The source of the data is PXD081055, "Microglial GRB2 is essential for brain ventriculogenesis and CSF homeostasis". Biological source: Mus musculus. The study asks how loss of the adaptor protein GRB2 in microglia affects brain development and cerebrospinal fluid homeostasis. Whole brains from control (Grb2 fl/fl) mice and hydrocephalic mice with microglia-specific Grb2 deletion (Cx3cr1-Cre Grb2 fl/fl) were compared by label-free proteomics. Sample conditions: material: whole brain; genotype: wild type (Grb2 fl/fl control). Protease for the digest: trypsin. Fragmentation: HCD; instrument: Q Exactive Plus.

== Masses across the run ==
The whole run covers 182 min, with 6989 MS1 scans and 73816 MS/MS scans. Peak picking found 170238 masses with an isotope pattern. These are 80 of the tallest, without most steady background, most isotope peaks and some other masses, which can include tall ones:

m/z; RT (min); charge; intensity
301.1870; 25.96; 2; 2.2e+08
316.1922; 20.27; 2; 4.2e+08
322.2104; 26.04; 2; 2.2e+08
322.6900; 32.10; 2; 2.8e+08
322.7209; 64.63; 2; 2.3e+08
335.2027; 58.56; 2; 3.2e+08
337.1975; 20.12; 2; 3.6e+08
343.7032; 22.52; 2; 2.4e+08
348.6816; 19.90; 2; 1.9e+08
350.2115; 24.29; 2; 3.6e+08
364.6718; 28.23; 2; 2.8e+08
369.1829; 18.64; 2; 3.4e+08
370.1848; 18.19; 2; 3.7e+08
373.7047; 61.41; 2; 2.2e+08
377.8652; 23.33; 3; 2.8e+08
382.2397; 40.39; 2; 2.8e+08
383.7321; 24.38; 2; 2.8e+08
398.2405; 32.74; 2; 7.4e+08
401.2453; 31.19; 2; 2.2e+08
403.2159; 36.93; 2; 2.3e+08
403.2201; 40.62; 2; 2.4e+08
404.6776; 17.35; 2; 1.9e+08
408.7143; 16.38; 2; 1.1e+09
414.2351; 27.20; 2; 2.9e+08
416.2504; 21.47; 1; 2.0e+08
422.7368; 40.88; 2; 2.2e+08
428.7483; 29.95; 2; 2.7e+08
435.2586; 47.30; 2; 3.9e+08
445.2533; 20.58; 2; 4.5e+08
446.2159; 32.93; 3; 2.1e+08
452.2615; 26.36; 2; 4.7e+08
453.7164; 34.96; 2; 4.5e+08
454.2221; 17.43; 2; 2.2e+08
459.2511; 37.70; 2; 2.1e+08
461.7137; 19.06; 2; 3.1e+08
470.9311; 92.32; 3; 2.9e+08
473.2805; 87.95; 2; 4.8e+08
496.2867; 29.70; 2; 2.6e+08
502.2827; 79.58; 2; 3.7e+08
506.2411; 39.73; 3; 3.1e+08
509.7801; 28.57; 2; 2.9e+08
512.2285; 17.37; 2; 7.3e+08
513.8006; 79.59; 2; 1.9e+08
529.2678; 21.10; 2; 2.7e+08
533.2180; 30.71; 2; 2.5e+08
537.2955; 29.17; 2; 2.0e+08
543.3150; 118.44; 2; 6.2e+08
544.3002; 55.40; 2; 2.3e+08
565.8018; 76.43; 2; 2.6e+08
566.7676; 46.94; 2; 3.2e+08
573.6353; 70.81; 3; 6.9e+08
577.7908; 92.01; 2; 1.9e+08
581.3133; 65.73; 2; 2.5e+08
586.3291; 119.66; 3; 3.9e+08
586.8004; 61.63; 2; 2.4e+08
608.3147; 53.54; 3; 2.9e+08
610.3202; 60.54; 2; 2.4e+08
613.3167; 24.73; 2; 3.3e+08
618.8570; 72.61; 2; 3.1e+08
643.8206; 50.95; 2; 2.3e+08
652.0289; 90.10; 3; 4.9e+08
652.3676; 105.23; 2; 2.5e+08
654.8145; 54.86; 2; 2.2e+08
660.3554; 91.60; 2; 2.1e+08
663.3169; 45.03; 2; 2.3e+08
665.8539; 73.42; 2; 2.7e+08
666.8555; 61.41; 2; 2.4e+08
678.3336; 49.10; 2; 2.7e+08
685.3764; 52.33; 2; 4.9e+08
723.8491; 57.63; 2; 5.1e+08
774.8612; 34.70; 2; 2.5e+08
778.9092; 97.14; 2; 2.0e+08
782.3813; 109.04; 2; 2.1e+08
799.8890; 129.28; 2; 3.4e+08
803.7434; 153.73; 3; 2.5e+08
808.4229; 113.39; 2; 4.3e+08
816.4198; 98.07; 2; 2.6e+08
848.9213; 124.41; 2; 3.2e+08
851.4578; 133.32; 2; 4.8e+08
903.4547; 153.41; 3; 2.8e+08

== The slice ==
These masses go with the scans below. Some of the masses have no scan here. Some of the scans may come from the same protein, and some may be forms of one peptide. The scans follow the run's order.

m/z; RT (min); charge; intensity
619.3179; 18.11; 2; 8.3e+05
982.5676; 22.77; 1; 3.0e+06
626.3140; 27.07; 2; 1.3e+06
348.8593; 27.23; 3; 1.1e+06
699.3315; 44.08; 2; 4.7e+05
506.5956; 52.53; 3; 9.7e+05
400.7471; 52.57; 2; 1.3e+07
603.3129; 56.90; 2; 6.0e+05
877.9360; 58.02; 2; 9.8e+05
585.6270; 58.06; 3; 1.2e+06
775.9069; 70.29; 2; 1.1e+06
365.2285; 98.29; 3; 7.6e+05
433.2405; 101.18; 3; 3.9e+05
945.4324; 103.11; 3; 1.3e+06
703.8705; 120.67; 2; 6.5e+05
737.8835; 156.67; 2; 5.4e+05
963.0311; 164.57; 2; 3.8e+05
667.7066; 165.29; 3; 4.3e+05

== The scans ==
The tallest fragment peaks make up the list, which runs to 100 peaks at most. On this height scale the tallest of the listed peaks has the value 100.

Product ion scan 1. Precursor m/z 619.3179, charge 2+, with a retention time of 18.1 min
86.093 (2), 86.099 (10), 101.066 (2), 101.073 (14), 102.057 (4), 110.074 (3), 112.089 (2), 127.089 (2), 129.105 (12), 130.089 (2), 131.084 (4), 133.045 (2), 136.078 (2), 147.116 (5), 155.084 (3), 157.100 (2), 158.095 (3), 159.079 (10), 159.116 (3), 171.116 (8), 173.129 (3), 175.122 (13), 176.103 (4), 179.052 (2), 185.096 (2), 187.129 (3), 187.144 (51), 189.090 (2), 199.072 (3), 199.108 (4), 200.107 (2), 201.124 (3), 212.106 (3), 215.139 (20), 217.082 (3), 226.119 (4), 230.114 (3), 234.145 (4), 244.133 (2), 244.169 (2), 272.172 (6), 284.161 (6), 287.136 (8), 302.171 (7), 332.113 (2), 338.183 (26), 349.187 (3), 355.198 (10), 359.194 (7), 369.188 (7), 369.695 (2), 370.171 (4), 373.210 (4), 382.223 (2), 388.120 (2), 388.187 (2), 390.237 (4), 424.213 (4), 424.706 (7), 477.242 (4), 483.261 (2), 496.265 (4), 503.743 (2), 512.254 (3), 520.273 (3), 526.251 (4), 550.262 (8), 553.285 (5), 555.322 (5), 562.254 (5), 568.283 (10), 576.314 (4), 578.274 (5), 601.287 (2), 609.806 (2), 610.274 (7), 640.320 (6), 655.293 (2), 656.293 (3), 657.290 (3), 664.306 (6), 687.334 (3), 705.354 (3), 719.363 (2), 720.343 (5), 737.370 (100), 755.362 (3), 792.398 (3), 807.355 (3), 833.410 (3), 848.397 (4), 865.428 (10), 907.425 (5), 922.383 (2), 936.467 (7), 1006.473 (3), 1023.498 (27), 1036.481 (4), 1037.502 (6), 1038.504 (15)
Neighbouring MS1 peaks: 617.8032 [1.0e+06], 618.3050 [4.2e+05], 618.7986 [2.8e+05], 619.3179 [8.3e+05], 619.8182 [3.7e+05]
Interpretation: TISAQPSGPSHR
Match confidence: almost certain, 99%
Also possible: -
Source protein: Membrane-associated phosphatidylinositol transfer protein 2 (Pitpnm2, Q6ZPQ6)
Ion assignments: {"Imm-H": 110.07, "y1-17": 158.10, "int(IS-28)": 173.13, "y1": 175.12, "a2": 187.14, "int(IS)": 201.12, "b2": 215.14, "int(QP)": 226.12, "b3-18": 284.16, "int(SAQ)": 287.14, "b3": 302.17, "b4-18": 355.20, "y7(2+)": 369.19, "int(QPSG)": 370.17, "b4": 373.21, "y8-18(2+)": 424.21, "y8-17(2+)": 424.71, "b5-18": 483.26, "y4": 496.27, "y10-17(2+)": 503.74, "y10(2+)": 512.25, "y5": 553.29, "y6": 640.32, "y7-18": 719.36, "y7-17": 720.34, "y7": 737.37, "y8-17": 848.40, "y8": 865.43, "y9": 936.47, "y10-17": 1006.47, "y10": 1023.50}

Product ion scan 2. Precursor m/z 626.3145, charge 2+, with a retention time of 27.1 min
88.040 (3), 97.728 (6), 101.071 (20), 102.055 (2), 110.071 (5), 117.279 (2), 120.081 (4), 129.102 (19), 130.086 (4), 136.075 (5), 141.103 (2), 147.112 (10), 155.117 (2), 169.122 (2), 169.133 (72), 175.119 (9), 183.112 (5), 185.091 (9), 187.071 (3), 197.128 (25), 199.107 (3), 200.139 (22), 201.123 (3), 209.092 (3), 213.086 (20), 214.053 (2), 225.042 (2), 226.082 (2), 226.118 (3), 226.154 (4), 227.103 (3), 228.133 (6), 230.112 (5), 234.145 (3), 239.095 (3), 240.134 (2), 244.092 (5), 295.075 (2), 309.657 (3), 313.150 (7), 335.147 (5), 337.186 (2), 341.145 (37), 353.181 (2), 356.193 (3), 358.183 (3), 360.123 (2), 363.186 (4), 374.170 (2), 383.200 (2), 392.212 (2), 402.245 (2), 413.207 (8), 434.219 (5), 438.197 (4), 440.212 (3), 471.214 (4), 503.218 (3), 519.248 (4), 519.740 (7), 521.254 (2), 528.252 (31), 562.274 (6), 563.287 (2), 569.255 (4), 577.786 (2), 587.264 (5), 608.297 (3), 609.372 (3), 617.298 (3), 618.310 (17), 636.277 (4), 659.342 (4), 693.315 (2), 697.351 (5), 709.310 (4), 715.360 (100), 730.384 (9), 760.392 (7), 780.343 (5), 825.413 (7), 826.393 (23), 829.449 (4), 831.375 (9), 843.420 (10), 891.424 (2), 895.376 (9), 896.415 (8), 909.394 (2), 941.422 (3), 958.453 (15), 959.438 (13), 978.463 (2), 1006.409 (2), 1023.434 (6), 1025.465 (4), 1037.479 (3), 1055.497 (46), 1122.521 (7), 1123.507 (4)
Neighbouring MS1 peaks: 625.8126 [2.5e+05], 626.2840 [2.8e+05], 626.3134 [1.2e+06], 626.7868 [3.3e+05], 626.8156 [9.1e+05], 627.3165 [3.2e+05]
Interpretation: PVPDQPPSASEK
Match confidence: almost certain, 99%
Also possible: -
Source protein: Catenin delta-2 (Ctnnd2, O35927)
Ion assignments: {"Imm-D": 88.04, "Imm-Q": 101.07, "Imm-E": 102.06, "y1-18": 129.10, "y1-17": 130.09, "y1": 147.11, "a2": 169.13, "int(PS)": 185.09, "b2": 197.13, "int(PD)": 213.09, "int(QP)": 226.12, "int(DQ)": 244.09, "y6(2+)": 309.66, "int(PDQ)": 341.15, "int(PPSA)": 353.18, "y7(2+)": 358.18, "y3": 363.19, "y8-18(2+)": 413.21, "y4": 434.22, "int(PDQP)": 438.20, "int(VPDQ)": 440.21, "y9-17(2+)": 471.21, "y10-17(2+)": 519.74, "y5": 521.25, "y10(2+)": 528.25, "int(PPSASE)": 569.26, "y11(2+)": 577.79, "y6": 618.31, "y7-18": 697.35, "y7": 715.36, "y8-18": 825.41, "y8-17": 826.39, "y8": 843.42, "y9-17": 941.42, "y9": 958.45, "b10-17": 959.44, "y10-18": 1037.48, "y10": 1055.50}

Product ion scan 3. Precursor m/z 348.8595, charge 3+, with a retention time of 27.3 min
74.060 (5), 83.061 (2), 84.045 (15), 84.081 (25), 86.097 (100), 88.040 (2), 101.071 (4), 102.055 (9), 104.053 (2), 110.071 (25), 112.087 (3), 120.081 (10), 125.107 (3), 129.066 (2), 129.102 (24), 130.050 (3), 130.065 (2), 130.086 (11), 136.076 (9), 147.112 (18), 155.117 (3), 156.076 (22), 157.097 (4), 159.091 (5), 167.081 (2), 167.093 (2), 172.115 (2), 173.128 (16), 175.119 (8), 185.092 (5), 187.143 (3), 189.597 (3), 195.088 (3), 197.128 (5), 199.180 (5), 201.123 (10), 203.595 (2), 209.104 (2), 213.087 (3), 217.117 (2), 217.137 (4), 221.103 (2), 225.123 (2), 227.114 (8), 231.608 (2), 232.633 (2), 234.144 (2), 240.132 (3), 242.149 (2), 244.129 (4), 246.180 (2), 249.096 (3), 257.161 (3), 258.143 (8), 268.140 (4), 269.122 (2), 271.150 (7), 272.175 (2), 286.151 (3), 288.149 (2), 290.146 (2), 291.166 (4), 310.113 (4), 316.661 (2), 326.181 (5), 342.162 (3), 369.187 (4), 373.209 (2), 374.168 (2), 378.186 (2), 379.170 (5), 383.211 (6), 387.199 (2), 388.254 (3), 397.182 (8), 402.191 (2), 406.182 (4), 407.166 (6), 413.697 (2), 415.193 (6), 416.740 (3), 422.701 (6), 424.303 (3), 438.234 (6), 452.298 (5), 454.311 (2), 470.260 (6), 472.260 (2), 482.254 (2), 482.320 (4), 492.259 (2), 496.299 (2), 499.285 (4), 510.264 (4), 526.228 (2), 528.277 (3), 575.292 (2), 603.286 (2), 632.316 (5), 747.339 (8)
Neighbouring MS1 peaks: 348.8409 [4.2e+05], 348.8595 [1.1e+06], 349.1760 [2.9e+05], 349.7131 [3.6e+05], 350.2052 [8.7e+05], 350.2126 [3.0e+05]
Interpretation: ERELELQK
Match confidence: more likely than not, 65%
Also possible: -
Ion assignments: {"y1(2+)": 74.06, "Imm-E-18": 84.05, "Imm-K-17": 84.08, "Imm-L/I": 86.10, "Imm-Q": 101.07, "a1": 102.06, "Imm-R-17": 112.09, "y1-18": 129.10, "y1-17": 130.09, "y1": 147.11, "y2-18": 257.16, "y2-17": 258.14, "b2-18": 268.14, "b2-17": 269.12, "b2": 286.15, "a3": 387.20, "y3": 388.25, "b3-18": 397.18, "b3": 415.19, "y4-18": 499.29, "b4-18": 510.26, "b4": 528.28}

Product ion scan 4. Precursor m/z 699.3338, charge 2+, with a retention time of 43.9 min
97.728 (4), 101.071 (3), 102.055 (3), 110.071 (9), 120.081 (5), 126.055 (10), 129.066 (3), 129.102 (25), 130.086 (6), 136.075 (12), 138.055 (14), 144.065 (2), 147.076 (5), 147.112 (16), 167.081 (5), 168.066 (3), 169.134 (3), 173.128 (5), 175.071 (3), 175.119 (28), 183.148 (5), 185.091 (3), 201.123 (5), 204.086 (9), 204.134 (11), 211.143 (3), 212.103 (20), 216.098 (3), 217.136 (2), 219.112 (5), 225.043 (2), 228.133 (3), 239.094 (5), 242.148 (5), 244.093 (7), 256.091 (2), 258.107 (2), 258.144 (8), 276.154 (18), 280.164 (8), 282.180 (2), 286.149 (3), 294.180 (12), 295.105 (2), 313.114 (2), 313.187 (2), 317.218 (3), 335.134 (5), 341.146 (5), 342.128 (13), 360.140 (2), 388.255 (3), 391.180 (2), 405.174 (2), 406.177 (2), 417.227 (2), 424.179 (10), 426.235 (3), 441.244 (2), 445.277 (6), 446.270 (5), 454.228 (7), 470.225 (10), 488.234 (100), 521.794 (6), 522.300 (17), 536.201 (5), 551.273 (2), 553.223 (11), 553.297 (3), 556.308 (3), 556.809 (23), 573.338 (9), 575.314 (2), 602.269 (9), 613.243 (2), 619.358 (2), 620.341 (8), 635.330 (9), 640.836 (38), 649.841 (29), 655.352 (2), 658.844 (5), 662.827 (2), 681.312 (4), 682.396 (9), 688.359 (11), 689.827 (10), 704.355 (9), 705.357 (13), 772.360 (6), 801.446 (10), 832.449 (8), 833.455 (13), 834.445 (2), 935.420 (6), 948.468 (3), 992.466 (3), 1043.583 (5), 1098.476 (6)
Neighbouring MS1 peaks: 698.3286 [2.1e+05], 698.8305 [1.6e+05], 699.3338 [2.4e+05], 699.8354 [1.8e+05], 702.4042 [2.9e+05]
Interpretation: SSSSTM[+15.9949]LDGAGALGK
Match confidence: highly likely, 90%
Also possible: -
Source protein: Membrane-associated phosphatidylinositol transfer protein 2 (Pitpnm2, Q6ZPQ6)
Ion assignments: {"y1-18": 129.10, "y1-17": 130.09, "a2": 147.08, "y1": 147.11, "b2": 175.07, "y2": 204.13, "b3-18": 244.09, "y3": 317.22, "y4": 388.26, "y5": 445.28, "y7-17": 556.31, "y7": 573.34, "y8": 688.36, "y9": 801.45, "y10": 948.47}

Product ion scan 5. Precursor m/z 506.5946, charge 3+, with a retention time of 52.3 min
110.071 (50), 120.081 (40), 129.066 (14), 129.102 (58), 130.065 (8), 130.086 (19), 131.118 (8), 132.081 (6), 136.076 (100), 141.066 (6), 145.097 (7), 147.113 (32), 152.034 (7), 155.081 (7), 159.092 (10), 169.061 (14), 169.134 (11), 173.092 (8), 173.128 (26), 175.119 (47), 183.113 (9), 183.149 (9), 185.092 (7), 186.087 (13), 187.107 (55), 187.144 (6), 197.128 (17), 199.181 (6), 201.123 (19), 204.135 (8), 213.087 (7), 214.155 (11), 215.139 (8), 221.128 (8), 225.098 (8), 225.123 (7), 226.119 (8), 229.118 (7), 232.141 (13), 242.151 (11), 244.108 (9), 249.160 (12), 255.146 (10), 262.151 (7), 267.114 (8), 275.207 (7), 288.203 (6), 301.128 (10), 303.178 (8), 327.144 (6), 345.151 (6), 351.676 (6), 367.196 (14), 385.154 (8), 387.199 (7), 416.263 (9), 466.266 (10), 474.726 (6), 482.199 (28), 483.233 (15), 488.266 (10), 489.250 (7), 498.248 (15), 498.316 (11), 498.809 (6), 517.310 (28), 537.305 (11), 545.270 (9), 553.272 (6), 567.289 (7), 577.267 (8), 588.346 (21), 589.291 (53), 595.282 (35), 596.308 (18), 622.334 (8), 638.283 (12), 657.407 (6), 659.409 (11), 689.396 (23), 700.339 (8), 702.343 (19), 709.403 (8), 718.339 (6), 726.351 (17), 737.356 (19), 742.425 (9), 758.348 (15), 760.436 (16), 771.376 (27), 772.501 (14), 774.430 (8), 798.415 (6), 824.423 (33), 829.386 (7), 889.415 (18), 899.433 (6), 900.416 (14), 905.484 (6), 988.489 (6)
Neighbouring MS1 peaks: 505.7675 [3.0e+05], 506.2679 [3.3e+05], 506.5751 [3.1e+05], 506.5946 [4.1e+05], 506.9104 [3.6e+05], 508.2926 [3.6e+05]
Interpretation: HSQELYATATLQR
Match confidence: almost certain, 99%
Also possible: -
Source protein: Catenin delta-2 (Ctnnd2, O35927)
Ion assignments: {"Imm-H": 110.07, "Imm-Y": 136.08, "y1": 175.12, "b2": 225.10, "y2": 303.18, "y3": 416.26, "b4": 482.20, "y4": 517.31, "a5": 567.29, "y5": 588.35, "b5": 595.28, "y6": 689.40, "y7-18": 742.43, "b6": 758.35, "y7": 760.44, "b7": 829.39, "y8-18": 905.48}

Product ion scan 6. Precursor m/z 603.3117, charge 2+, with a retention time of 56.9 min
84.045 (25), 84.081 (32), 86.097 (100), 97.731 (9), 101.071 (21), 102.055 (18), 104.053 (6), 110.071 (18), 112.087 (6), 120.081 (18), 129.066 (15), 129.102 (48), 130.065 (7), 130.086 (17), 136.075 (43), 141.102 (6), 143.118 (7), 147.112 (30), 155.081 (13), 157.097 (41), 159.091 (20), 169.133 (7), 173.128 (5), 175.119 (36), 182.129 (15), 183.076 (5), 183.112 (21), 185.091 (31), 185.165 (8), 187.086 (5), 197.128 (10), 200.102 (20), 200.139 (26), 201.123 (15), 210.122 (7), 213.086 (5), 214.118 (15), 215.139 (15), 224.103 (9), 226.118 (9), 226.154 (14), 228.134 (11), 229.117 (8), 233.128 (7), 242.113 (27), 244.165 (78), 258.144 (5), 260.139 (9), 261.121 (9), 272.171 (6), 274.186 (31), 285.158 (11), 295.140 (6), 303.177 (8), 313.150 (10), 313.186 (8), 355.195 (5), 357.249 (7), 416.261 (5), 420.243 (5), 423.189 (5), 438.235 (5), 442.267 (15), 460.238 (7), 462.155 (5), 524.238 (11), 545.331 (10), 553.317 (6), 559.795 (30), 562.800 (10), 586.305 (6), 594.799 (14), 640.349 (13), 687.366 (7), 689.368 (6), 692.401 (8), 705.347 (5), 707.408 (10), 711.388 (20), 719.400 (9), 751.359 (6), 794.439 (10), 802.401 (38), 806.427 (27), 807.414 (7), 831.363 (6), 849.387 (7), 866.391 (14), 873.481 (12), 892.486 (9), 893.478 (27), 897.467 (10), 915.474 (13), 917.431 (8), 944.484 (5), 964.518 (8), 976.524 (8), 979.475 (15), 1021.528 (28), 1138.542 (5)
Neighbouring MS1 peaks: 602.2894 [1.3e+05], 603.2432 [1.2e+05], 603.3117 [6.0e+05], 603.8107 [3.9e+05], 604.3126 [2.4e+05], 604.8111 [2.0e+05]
Interpretation: SPGASNFSTLPK
Match confidence: almost certain, 99%
Also possible: -
Source protein: Ubiquitin carboxyl-terminal hydrolase 15 (Usp15, Q8R5H1)
Ion assignments: {"Imm-K-17": 84.08, "Imm-L/I": 86.10, "Imm-F": 120.08, "y1-18": 129.10, "y1-17": 130.09, "y1": 147.11, "a2": 157.10, "b2": 185.09, "a3": 214.12, "b3-18": 224.10, "int(PGA)": 226.12, "y2-18": 226.15, "b3": 242.11, "y2": 244.17, "a4": 285.16, "b4-18": 295.14, "b4": 313.15, "y3": 357.25, "y8-18(2+)": 438.24, "y5": 545.33, "y11(2+)": 559.80, "precursor-17(2+)": 594.80, "y6": 692.40, "b9-18": 831.36, "y8": 893.48, "y9": 964.52, "y10": 1021.53}

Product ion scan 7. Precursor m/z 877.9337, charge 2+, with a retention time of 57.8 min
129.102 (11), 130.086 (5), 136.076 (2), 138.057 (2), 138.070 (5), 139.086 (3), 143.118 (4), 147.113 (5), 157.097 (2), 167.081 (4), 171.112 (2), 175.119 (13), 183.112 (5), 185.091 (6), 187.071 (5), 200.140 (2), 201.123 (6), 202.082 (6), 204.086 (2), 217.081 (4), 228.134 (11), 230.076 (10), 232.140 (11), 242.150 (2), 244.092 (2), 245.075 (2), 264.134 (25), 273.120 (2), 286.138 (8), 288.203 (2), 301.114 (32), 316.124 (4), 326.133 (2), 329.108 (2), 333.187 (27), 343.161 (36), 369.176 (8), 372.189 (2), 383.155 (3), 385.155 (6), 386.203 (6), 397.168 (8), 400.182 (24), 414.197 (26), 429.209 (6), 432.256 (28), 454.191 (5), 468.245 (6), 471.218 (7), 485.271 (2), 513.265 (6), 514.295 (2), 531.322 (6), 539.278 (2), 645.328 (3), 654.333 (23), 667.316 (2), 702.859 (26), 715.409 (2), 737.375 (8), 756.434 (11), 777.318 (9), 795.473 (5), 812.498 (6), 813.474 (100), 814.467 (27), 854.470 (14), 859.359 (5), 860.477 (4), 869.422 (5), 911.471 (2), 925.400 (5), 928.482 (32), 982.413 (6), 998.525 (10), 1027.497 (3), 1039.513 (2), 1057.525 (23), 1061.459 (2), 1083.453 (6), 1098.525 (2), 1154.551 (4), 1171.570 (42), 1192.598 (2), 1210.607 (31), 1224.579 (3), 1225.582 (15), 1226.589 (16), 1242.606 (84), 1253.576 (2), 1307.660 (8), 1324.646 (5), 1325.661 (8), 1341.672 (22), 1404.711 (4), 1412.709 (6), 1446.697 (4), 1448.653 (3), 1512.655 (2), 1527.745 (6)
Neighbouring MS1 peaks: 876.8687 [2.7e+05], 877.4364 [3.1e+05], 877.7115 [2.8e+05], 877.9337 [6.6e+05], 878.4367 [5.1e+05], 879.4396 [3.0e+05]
Interpretation: INDAVANEDGPQVVTGR
Match confidence: almost certain, 99%
Also possible: -
Source protein: Membrane-associated phosphatidylinositol transfer protein 2 (Pitpnm2, Q6ZPQ6)
Ion assignments: {"int(AV-28)": 143.12, "int(AV)": 171.11, "y1": 175.12, "int(VT-18)": 183.11, "int(DA)": 187.07, "a2": 200.14, "int(VT)": 201.12, "int(ND-28)": 202.08, "int(ED-28)": 217.08, "b2": 228.13, "int(ND)": 230.08, "y2": 232.14, "int(AVA)": 242.15, "int(NE)": 244.09, "int(ED)": 245.08, "int(DAV)": 286.14, "int(NDA)": 301.11, "b3-17": 326.13, "y3": 333.19, "b3": 343.16, "a4": 386.20, "b4-17": 397.17, "int(NDAV)": 400.18, "b4": 414.20, "y4": 432.26, "a5": 485.27, "b5": 513.27, "y5-17": 514.30, "y5": 531.32, "y7": 756.43, "precursor-17(2+)": 869.42, "y9": 928.48, "b10-17": 982.41, "y10-18": 1039.51, "y10": 1057.53, "y11-17": 1154.55, "y11": 1171.57, "y12-17": 1225.58, "y12-17+i": 1226.59, "y12": 1242.61, "y13-17": 1324.65, "y13-17+i": 1325.66, "y13": 1341.67, "y14": 1412.71, "y15": 1527.75}

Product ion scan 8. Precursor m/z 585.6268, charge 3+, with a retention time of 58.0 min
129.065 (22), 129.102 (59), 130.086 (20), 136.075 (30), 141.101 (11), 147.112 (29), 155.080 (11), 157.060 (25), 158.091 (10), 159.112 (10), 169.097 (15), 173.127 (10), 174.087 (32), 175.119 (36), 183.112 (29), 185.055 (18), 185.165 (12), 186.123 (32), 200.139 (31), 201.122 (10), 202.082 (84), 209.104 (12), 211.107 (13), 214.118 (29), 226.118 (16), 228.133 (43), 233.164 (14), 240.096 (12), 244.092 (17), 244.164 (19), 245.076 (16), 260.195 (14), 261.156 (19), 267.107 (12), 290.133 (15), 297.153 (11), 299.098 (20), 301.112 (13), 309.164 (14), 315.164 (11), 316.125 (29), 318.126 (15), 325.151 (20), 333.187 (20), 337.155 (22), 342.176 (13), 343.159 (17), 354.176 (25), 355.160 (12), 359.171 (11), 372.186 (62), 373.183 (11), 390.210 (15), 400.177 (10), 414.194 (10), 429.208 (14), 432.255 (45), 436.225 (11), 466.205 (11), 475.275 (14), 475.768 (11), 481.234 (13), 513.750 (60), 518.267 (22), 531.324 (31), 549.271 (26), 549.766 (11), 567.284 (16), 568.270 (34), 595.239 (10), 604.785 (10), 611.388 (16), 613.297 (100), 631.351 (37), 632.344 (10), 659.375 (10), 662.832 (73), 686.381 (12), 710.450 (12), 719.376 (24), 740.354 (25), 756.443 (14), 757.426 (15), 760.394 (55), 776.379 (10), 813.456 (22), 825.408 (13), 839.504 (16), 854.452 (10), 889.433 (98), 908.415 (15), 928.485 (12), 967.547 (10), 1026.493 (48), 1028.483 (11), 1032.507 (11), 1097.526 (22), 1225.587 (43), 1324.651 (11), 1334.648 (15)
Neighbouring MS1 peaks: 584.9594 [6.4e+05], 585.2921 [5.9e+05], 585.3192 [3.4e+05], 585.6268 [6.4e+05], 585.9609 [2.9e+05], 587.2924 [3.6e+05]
The same neutral mass as scan 7, in a different charge state and at about the same time. Shared peaks include scan 7's b2, b3, b4, y1, y3, y4, y5 and y9.
Interpretation: INDAVANEDGPQVVTGR
Match confidence: almost certain, 99%
Also possible: -
Source protein: Membrane-associated phosphatidylinositol transfer protein 2 (Pitpnm2, Q6ZPQ6)
Ion assignments: {"y1-17": 158.09, "y1": 175.12, "a2": 200.14, "b2-17": 211.11, "b2": 228.13, "int(NDA)": 301.11, "a3": 315.16, "b3-18": 325.15, "y3": 333.19, "b3": 343.16, "b4": 414.19, "y4": 432.26, "y5": 531.32, "y12-17(2+)": 613.30, "y6": 659.38, "y13-17(2+)": 662.83, "y8": 813.46, "y9": 928.49, "y12-17": 1225.59, "y13-17": 1324.65}

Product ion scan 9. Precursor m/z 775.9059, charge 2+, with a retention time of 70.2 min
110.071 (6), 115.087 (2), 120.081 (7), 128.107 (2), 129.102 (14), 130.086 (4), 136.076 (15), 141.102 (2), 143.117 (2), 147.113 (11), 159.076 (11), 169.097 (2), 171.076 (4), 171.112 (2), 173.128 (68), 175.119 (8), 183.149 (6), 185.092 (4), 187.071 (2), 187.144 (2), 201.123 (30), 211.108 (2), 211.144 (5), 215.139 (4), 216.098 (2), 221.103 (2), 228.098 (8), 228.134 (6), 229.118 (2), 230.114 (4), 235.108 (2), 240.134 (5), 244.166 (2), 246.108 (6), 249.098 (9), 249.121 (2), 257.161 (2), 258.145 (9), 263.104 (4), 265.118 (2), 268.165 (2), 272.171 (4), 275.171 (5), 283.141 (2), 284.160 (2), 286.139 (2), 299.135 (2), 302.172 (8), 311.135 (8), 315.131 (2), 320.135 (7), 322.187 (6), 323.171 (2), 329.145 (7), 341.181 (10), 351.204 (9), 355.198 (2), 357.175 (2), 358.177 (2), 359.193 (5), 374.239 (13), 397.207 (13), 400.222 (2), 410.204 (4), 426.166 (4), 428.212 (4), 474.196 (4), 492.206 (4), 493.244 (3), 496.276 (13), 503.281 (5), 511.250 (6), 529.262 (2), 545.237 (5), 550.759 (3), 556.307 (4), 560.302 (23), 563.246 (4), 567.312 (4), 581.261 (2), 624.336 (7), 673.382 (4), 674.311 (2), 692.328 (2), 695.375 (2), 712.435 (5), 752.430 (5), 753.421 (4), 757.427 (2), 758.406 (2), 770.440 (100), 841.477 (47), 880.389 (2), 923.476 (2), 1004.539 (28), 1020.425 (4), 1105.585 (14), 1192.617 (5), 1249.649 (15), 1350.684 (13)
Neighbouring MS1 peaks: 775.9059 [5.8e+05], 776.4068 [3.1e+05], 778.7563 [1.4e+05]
Interpretation: SITGSTYAPIGEVQK
Match confidence: almost certain, 99%
Also possible: -
Source protein: Sarcoplasmic/endoplasmic reticulum calcium ATPase 2 (Atp2a2, O55143)
Ion assignments: {"y1-18": 129.10, "y1-17": 130.09, "Imm-Y": 136.08, "int(AP-28)": 141.10, "int(IG-28)": 143.12, "y1": 147.11, "int(TG)": 159.08, "int(AP)": 169.10, "int(IG)": 171.11, "a2": 173.13, "int(PI-28)": 183.15, "int(GE)": 187.07, "int(IT-28)": 187.14, "b2": 201.12, "int(EV-18)": 211.11, "int(PI)": 211.14, "int(IT)": 215.14, "int(TGS-18)": 228.10, "int(VQ)": 228.13, "int(EV)": 229.12, "int(YA)": 235.11, "int(TGS)": 246.11, "y2-18": 257.16, "y2-17": 258.15, "int(TY)": 265.12, "int(PIG)": 268.17, "y2": 275.17, "b3-18": 284.16, "int(GEV)": 286.14, "b3": 302.17, "b4-18": 341.18, "int(EVQ)": 357.18, "b4": 359.19, "y3": 374.24, "int(PIGE)": 397.21, "b5-18": 428.21, "int(PIGEV)": 496.28, "y4": 503.28, "b6-18": 529.26, "y5": 560.30, "int(PIGEVQ)": 624.34, "y6": 673.38, "b7-18": 692.33, "y7-18": 752.43, "y7": 770.44, "y8": 841.48, "y9": 1004.54, "y10": 1105.59, "y11": 1192.62, "y12": 1249.65, "y13": 1350.68}

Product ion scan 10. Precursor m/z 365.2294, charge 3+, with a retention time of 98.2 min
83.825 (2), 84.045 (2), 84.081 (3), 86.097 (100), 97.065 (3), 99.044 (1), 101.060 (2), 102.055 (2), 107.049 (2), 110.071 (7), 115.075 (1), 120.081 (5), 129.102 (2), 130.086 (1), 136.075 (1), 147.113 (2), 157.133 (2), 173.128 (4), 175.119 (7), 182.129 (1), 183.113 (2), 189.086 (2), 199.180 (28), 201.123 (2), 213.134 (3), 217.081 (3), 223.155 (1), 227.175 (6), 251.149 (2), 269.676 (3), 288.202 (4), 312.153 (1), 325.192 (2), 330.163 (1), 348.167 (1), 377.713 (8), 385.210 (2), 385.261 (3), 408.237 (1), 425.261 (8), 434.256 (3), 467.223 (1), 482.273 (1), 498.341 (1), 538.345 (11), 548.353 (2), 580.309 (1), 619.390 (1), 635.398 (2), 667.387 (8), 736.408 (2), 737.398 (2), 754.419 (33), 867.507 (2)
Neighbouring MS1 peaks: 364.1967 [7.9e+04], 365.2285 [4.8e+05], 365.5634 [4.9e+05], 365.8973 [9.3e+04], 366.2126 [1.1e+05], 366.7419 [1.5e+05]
Interpretation: LLISELHLR
Match confidence: almost certain, 99%
Also possible: -
Source protein: Membrane-associated phosphatidylinositol transfer protein 2 (Pitpnm2, Q6ZPQ6)
Ion assignments: {"Imm-E-18": 84.05, "Imm-L/I": 86.10, "Imm-E": 102.06, "Imm-H": 110.07, "int(IS-28)": 173.13, "y1": 175.12, "int(IS-18)": 183.11, "int(SE-28)": 189.09, "a2": 199.18, "int(IS)": 201.12, "y3(2+)": 213.13, "int(SE)": 217.08, "int(LH-28)": 223.16, "b2": 227.18, "int(LH)": 251.15, "y4(2+)": 269.68, "y2": 288.20, "int(ISE-18)": 312.15, "y5-18(2+)": 325.19, "int(ISE)": 330.16, "y6(2+)": 377.71, "y3-17": 408.24, "y3": 425.26, "y7(2+)": 434.26, "int(SELH)": 467.22, "y4": 538.35, "y5": 667.39, "y6-18": 736.41, "y6-17": 737.40, "y6": 754.42, "y7": 867.51}

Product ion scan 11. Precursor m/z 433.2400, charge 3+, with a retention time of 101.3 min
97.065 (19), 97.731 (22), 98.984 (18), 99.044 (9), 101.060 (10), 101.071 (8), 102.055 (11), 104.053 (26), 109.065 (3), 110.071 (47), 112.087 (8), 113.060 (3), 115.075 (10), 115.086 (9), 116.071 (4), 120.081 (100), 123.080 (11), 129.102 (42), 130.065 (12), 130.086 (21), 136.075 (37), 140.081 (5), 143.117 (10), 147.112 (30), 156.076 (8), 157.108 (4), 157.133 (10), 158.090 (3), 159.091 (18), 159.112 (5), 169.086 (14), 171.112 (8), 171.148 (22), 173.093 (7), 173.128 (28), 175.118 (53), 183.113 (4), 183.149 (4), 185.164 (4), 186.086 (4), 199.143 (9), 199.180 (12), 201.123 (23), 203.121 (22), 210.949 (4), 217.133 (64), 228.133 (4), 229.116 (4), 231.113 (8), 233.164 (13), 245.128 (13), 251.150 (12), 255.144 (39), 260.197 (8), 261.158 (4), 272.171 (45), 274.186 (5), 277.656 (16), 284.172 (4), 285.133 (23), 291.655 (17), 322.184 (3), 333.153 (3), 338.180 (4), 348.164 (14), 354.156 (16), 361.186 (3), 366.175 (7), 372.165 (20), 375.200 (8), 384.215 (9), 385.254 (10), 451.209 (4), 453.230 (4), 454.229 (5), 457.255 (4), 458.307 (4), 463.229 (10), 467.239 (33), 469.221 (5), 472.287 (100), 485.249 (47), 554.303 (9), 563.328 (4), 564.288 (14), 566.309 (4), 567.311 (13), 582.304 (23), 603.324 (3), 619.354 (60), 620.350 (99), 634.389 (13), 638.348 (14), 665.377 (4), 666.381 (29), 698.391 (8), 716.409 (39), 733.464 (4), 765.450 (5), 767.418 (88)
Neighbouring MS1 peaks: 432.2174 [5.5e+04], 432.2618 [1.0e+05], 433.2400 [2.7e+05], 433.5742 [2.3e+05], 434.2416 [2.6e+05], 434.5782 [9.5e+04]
Interpretation: FHSLPPFSIPR
Match confidence: almost certain, 99%
Also possible: -
Source protein: Membrane-associated phosphatidylinositol transfer protein 2 (Pitpnm2, Q6ZPQ6)
Ion assignments: {"Imm-H": 110.07, "Imm-R-17": 112.09, "Imm-F": 120.08, "y1-18": 157.11, "y1-17": 158.09, "int(SL-28)": 173.13, "y1": 175.12, "int(SL-18)": 183.11, "int(SL)": 201.12, "int(PF-28)": 217.13, "y4-17(2+)": 228.13, "int(PF)": 245.13, "y2-17": 255.14, "y2": 272.17, "b2": 285.13, "b5(2+)": 291.66, "int(HSL)": 338.18, "b3-18": 354.16, "b3": 372.17, "y10(3+)": 384.22, "y3": 385.25, "a4": 457.26, "b4-18": 467.24, "y4": 472.29, "b4": 485.25, "a5": 554.30, "b5-18": 564.29, "y10-17(2+)": 567.31, "b5": 582.30, "y5": 619.35, "y6-18": 698.39, "y6": 716.41}

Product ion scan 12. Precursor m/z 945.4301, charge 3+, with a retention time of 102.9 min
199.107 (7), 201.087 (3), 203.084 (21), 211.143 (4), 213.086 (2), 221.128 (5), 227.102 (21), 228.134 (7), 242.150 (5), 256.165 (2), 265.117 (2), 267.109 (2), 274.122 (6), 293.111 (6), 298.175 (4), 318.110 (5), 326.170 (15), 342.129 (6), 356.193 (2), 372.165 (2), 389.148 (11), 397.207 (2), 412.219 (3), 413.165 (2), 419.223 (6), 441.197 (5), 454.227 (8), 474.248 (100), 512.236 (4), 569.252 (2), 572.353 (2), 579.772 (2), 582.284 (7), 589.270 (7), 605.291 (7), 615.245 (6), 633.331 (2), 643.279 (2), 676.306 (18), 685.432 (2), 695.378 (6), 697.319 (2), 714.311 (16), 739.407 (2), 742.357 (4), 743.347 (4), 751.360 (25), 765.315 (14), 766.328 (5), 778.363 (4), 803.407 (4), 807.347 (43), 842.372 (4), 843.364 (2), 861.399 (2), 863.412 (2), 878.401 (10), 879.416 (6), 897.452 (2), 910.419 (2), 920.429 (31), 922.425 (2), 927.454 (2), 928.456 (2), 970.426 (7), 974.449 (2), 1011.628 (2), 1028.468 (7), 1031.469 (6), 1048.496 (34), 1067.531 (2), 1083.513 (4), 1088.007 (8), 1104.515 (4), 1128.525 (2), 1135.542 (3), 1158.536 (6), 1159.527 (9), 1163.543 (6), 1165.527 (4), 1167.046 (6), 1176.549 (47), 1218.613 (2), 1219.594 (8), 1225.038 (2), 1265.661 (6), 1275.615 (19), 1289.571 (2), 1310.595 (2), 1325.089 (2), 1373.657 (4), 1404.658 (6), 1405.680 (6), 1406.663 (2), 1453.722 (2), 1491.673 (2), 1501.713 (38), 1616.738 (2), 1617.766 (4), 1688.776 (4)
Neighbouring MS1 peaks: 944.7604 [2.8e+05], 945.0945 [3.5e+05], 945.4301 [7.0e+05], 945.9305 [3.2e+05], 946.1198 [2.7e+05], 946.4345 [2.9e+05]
Interpretation: LAAETSQGQHMGTDELDGLLC[+57.0215]GETNGK selected as M+2
Match confidence: highly likely, 85%
Also possible: -
Source protein: Catenin delta-2 (Ctnnd2, O35927)
Ion assignments: {"b3": 256.17, "y4": 419.22, "b11-17(2+)": 569.25, "y6": 605.29, "b14(2+)": 714.31, "y7": 765.32, "y8": 878.40, "y9-17": 974.45, "y10-17": 1031.47, "y10": 1048.50, "y11": 1163.54, "y13": 1405.68}

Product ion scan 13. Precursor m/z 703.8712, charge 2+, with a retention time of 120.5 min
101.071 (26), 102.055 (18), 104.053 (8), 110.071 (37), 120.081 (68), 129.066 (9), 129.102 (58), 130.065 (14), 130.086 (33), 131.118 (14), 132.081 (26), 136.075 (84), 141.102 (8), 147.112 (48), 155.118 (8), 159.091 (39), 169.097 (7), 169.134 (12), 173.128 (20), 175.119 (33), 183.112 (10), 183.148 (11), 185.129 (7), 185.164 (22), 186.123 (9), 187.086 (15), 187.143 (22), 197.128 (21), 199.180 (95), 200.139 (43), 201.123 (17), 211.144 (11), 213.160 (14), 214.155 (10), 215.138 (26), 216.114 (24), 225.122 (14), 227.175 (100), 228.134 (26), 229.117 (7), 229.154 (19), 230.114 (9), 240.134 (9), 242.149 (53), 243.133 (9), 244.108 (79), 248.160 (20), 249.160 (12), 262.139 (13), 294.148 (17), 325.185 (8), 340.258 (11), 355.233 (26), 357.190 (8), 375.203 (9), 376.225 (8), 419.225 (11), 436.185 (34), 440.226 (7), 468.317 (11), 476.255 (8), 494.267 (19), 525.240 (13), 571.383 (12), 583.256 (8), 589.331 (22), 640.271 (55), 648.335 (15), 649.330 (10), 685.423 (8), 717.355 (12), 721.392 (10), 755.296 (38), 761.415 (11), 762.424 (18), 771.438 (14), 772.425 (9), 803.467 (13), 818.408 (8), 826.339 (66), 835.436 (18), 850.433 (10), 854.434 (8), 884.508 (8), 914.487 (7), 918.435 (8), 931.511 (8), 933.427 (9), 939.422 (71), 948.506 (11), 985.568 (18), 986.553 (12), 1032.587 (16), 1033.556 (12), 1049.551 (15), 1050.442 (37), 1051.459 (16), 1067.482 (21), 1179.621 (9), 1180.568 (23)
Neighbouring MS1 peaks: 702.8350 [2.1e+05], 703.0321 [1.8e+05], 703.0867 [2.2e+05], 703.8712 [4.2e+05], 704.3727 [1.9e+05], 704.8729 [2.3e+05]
Interpretation: LLIQLADGFC[+57.0215]EK
Match confidence: almost certain, 99%
Also possible: -
Source protein: Triple functional domain protein (Trio, Q0KL02)
Ion assignments: {"Imm-Q": 101.07, "Imm-E": 102.06, "Imm-F": 120.08, "y1-18": 129.10, "y1-17": 130.09, "y1": 147.11, "a2": 199.18, "b2": 227.18, "b3": 340.26, "int(LIQ)": 355.23, "y3": 436.19, "b4": 468.32, "y9-18(2+)": 525.24, "y4": 583.26, "y5": 640.27, "y6": 755.30, "y7": 826.34, "y8": 939.42, "y9": 1067.48, "y10": 1180.57}

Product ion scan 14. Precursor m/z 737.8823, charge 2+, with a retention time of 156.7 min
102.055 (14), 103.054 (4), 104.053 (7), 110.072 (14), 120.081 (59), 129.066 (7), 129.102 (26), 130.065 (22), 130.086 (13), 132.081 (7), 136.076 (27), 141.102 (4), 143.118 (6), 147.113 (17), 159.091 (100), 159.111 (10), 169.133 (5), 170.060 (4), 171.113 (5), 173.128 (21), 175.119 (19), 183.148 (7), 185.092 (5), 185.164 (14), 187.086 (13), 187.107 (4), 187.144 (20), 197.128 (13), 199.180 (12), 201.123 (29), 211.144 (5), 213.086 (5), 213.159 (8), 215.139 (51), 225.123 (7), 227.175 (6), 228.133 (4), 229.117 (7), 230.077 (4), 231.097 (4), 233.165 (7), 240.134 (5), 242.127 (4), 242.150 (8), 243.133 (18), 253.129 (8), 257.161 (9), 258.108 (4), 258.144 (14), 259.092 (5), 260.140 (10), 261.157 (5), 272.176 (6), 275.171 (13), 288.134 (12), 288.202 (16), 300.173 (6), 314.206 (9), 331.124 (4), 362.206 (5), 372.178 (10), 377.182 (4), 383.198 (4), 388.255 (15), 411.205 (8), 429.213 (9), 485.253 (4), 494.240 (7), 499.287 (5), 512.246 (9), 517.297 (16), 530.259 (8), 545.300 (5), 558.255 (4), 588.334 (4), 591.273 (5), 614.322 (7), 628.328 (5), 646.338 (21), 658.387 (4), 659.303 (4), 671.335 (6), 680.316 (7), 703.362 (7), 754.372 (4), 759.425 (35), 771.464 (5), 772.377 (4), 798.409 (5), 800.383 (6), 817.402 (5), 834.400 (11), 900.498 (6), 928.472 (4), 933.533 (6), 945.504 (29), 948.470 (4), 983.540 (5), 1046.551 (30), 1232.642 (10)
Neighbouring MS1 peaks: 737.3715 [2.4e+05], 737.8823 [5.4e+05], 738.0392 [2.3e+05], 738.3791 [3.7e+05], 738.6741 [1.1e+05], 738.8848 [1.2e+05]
Interpretation: ELWTWLEELQK
Match confidence: almost certain, 99%
Also possible: -
Source protein: Triple functional domain protein (Trio, Q0KL02)
Ion assignments: {"a1": 102.06, "y1-18": 129.10, "y1-17": 130.09, "y1": 147.11, "Imm-W": 159.09, "a2": 215.14, "b2-18": 225.12, "int(EE-28)": 231.10, "int(LQ)": 242.15, "b2": 243.13, "y2-18": 257.16, "y2-17": 258.14, "int(EE)": 259.09, "int(WT-28)": 260.14, "int(LW-28)": 272.18, "y2": 275.17, "int(WT)": 288.13, "int(LW)": 300.17, "int(LEE)": 372.18, "y3": 388.26, "b3-18": 411.21, "b3": 429.21, "y4-18": 499.29, "b4-18": 512.25, "y4": 517.30, "b4": 530.26, "int(WLEE)": 558.26, "y5-18": 628.33, "y5": 646.34, "y6": 759.43, "y7-17": 928.47, "y7": 945.50, "y8": 1046.55}

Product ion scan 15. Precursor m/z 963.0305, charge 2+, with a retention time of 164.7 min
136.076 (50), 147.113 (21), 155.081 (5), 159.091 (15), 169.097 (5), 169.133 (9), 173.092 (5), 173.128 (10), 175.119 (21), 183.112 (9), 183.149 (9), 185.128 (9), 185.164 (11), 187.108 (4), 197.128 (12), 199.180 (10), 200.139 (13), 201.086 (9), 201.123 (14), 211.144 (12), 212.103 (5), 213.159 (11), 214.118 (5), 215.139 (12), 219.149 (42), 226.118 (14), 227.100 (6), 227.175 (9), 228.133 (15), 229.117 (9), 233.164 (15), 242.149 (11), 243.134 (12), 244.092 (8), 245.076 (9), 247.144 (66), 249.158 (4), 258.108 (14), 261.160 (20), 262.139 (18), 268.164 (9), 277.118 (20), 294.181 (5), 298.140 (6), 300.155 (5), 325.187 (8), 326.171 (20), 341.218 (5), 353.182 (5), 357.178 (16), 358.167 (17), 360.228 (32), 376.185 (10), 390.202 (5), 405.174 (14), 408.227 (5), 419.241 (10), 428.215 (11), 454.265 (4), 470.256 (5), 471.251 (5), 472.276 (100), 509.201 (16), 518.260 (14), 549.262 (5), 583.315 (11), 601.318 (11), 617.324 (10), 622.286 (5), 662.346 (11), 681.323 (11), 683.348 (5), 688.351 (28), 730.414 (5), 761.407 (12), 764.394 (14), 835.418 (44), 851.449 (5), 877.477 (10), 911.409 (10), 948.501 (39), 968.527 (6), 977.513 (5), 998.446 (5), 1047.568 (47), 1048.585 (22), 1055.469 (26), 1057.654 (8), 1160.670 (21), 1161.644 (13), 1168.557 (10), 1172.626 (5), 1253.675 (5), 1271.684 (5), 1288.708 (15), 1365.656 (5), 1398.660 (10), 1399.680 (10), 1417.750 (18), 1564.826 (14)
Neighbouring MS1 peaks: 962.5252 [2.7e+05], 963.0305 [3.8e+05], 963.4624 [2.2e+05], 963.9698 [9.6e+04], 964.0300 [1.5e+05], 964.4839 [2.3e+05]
Interpretation: VFLFEQIVIFSEPLDK selected as M+1
Match confidence: almost certain, 99%
Also possible: -
Source protein: Triple functional domain protein (Trio, Q0KL02)
Ion assignments: {"y1": 147.11, "int(PL-28)": 183.15, "int(IV-28)": 185.16, "int(LD-28)": 201.12, "int(PL)": 211.14, "int(IV)": 213.16, "a2": 219.15, "int(EP)": 227.10, "int(LD)": 229.12, "int(FL-28)": 233.16, "int(QI)": 242.15, "b2": 247.14, "int(EQ)": 258.11, "int(FL)": 261.16, "y2": 262.14, "int(FE)": 277.12, "int(PLD)": 326.17, "int(QIV)": 341.22, "b3": 360.23, "int(LFE)": 390.20, "int(FEQ)": 405.17, "int(FLF)": 408.23, "y4-18": 454.27, "y4": 472.28, "int(LFEQ)": 518.26, "y5": 601.32, "y6": 688.35, "b6": 764.39, "y7": 835.42, "b7": 877.48, "y8": 948.50, "y9": 1047.57, "y11-17": 1271.68, "y11": 1288.71, "y12": 1417.75, "y13": 1564.83}

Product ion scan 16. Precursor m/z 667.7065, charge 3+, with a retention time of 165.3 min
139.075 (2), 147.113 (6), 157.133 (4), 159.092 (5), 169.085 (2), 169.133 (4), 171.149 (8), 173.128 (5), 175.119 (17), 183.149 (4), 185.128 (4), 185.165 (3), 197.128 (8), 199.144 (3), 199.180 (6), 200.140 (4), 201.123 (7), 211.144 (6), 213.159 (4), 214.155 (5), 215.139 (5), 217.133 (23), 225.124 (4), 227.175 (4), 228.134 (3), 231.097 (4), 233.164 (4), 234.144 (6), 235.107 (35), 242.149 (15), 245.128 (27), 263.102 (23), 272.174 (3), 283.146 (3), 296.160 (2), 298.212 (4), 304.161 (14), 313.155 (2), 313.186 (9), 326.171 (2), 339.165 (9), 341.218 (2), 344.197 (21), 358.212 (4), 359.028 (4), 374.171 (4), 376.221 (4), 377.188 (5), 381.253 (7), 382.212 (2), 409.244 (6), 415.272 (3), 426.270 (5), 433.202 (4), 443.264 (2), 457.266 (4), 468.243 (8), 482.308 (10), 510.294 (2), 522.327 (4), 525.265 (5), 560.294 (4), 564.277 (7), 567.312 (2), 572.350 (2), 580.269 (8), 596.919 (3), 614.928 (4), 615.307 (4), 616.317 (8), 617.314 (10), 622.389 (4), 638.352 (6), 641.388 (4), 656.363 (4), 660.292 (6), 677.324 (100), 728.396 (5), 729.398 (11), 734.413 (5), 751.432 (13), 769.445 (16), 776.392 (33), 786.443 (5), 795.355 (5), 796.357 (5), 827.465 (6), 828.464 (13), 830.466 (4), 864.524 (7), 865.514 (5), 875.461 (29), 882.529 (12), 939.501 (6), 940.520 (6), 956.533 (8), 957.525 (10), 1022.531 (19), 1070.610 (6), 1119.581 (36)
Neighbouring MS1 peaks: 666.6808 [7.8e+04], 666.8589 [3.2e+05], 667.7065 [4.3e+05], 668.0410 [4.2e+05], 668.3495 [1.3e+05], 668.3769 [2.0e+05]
Interpretation: QLAILTELPFVVPFEER
Match confidence: almost certain, 99%
Also possible: -
Source protein: Ubiquitin-protein ligase E3C (Ube3c, Q80U95)
Ion assignments: {"int(LA-28)": 157.13, "int(VP-28)": 169.13, "int(VV-28)": 171.15, "y1": 175.12, "int(LP-28)": 183.15, "int(LA)": 185.13, "int(VP)": 197.13, "int(VV)": 199.14, "int(IL-28)": 199.18, "int(LP)": 211.14, "a2": 214.16, "int(LT)": 215.14, "int(PF-28)": 217.13, "b2-17": 225.12, "int(IL)": 227.18, "int(TE)": 231.10, "b2": 242.15, "int(PF)": 245.13, "b3-17": 296.16, "int(LAI)": 298.21, "y2": 304.16, "b3": 313.19, "y5(2+)": 339.17, "int(PFV)": 344.20, "int(LPF)": 358.21, "int(PFE)": 374.17, "b4-17": 409.24, "b4": 426.27, "y3": 433.20, "int(PFVV)": 443.26, "int(ILTE)": 457.27, "b5-17": 522.33, "y9(2+)": 560.29, "y4": 580.27, "b6-18": 622.39, "y5-17": 660.29, "y5": 677.32, "b7-18": 751.43, "b7": 769.45, "y6": 776.39, "b8-18": 864.52, "y7": 875.46, "b8": 882.53, "y8": 1022.53, "y9": 1119.58}

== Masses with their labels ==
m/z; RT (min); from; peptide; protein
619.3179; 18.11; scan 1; TISAQPSGPSHR; Pitpnm2
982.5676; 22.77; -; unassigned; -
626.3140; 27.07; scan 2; PVPDQPPSASEK; Ctnnd2
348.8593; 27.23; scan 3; ERELELQK (uncertain); -
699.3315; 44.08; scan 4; SSSSTM[+15.9949]LDGAGALGK; Pitpnm2
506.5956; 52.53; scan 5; HSQELYATATLQR; Ctnnd2
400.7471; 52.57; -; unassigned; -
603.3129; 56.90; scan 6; SPGASNFSTLPK; Usp15
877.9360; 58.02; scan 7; INDAVANEDGPQVVTGR; Pitpnm2
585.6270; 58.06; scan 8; INDAVANEDGPQVVTGR; Pitpnm2
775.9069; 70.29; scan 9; SITGSTYAPIGEVQK; Atp2a2
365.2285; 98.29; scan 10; LLISELHLR; Pitpnm2
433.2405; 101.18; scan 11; FHSLPPFSIPR; Pitpnm2
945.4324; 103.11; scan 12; LAAETSQGQHMGTDELDGLLC[+57.0215]GETNGK selected as M+2; Ctnnd2
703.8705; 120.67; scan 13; LLIQLADGFC[+57.0215]EK; Trio
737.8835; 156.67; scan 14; ELWTWLEELQK; Trio
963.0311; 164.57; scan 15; VFLFEQIVIFSEPLDK selected as M+1; Trio
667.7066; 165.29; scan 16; QLAILTELPFVVPFEER; Ube3c

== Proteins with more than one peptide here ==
- Scans 1, 4, 7, 8, 10 and 11: 5 peptides of Membrane-associated phosphatidylinositol transfer protein 2 (Pitpnm2, Q6ZPQ6). These scans cover residues 686-700, 763-773, 993-1009, 1181-1189 and 1282-1293 of its 1335 residues.
- Scans 2, 5 and 12: 3 peptides of Catenin delta-2 (Ctnnd2, O35927). These scans cover residues 16-27, 372-384 and 772-798 of its 1247 residues.
- Scans 13, 14 and 15: 3 peptides of Triple functional domain protein (Trio, Q0KL02). These scans cover residues 682-692, 1198-1209 and 2188-2203 of its 3102 residues.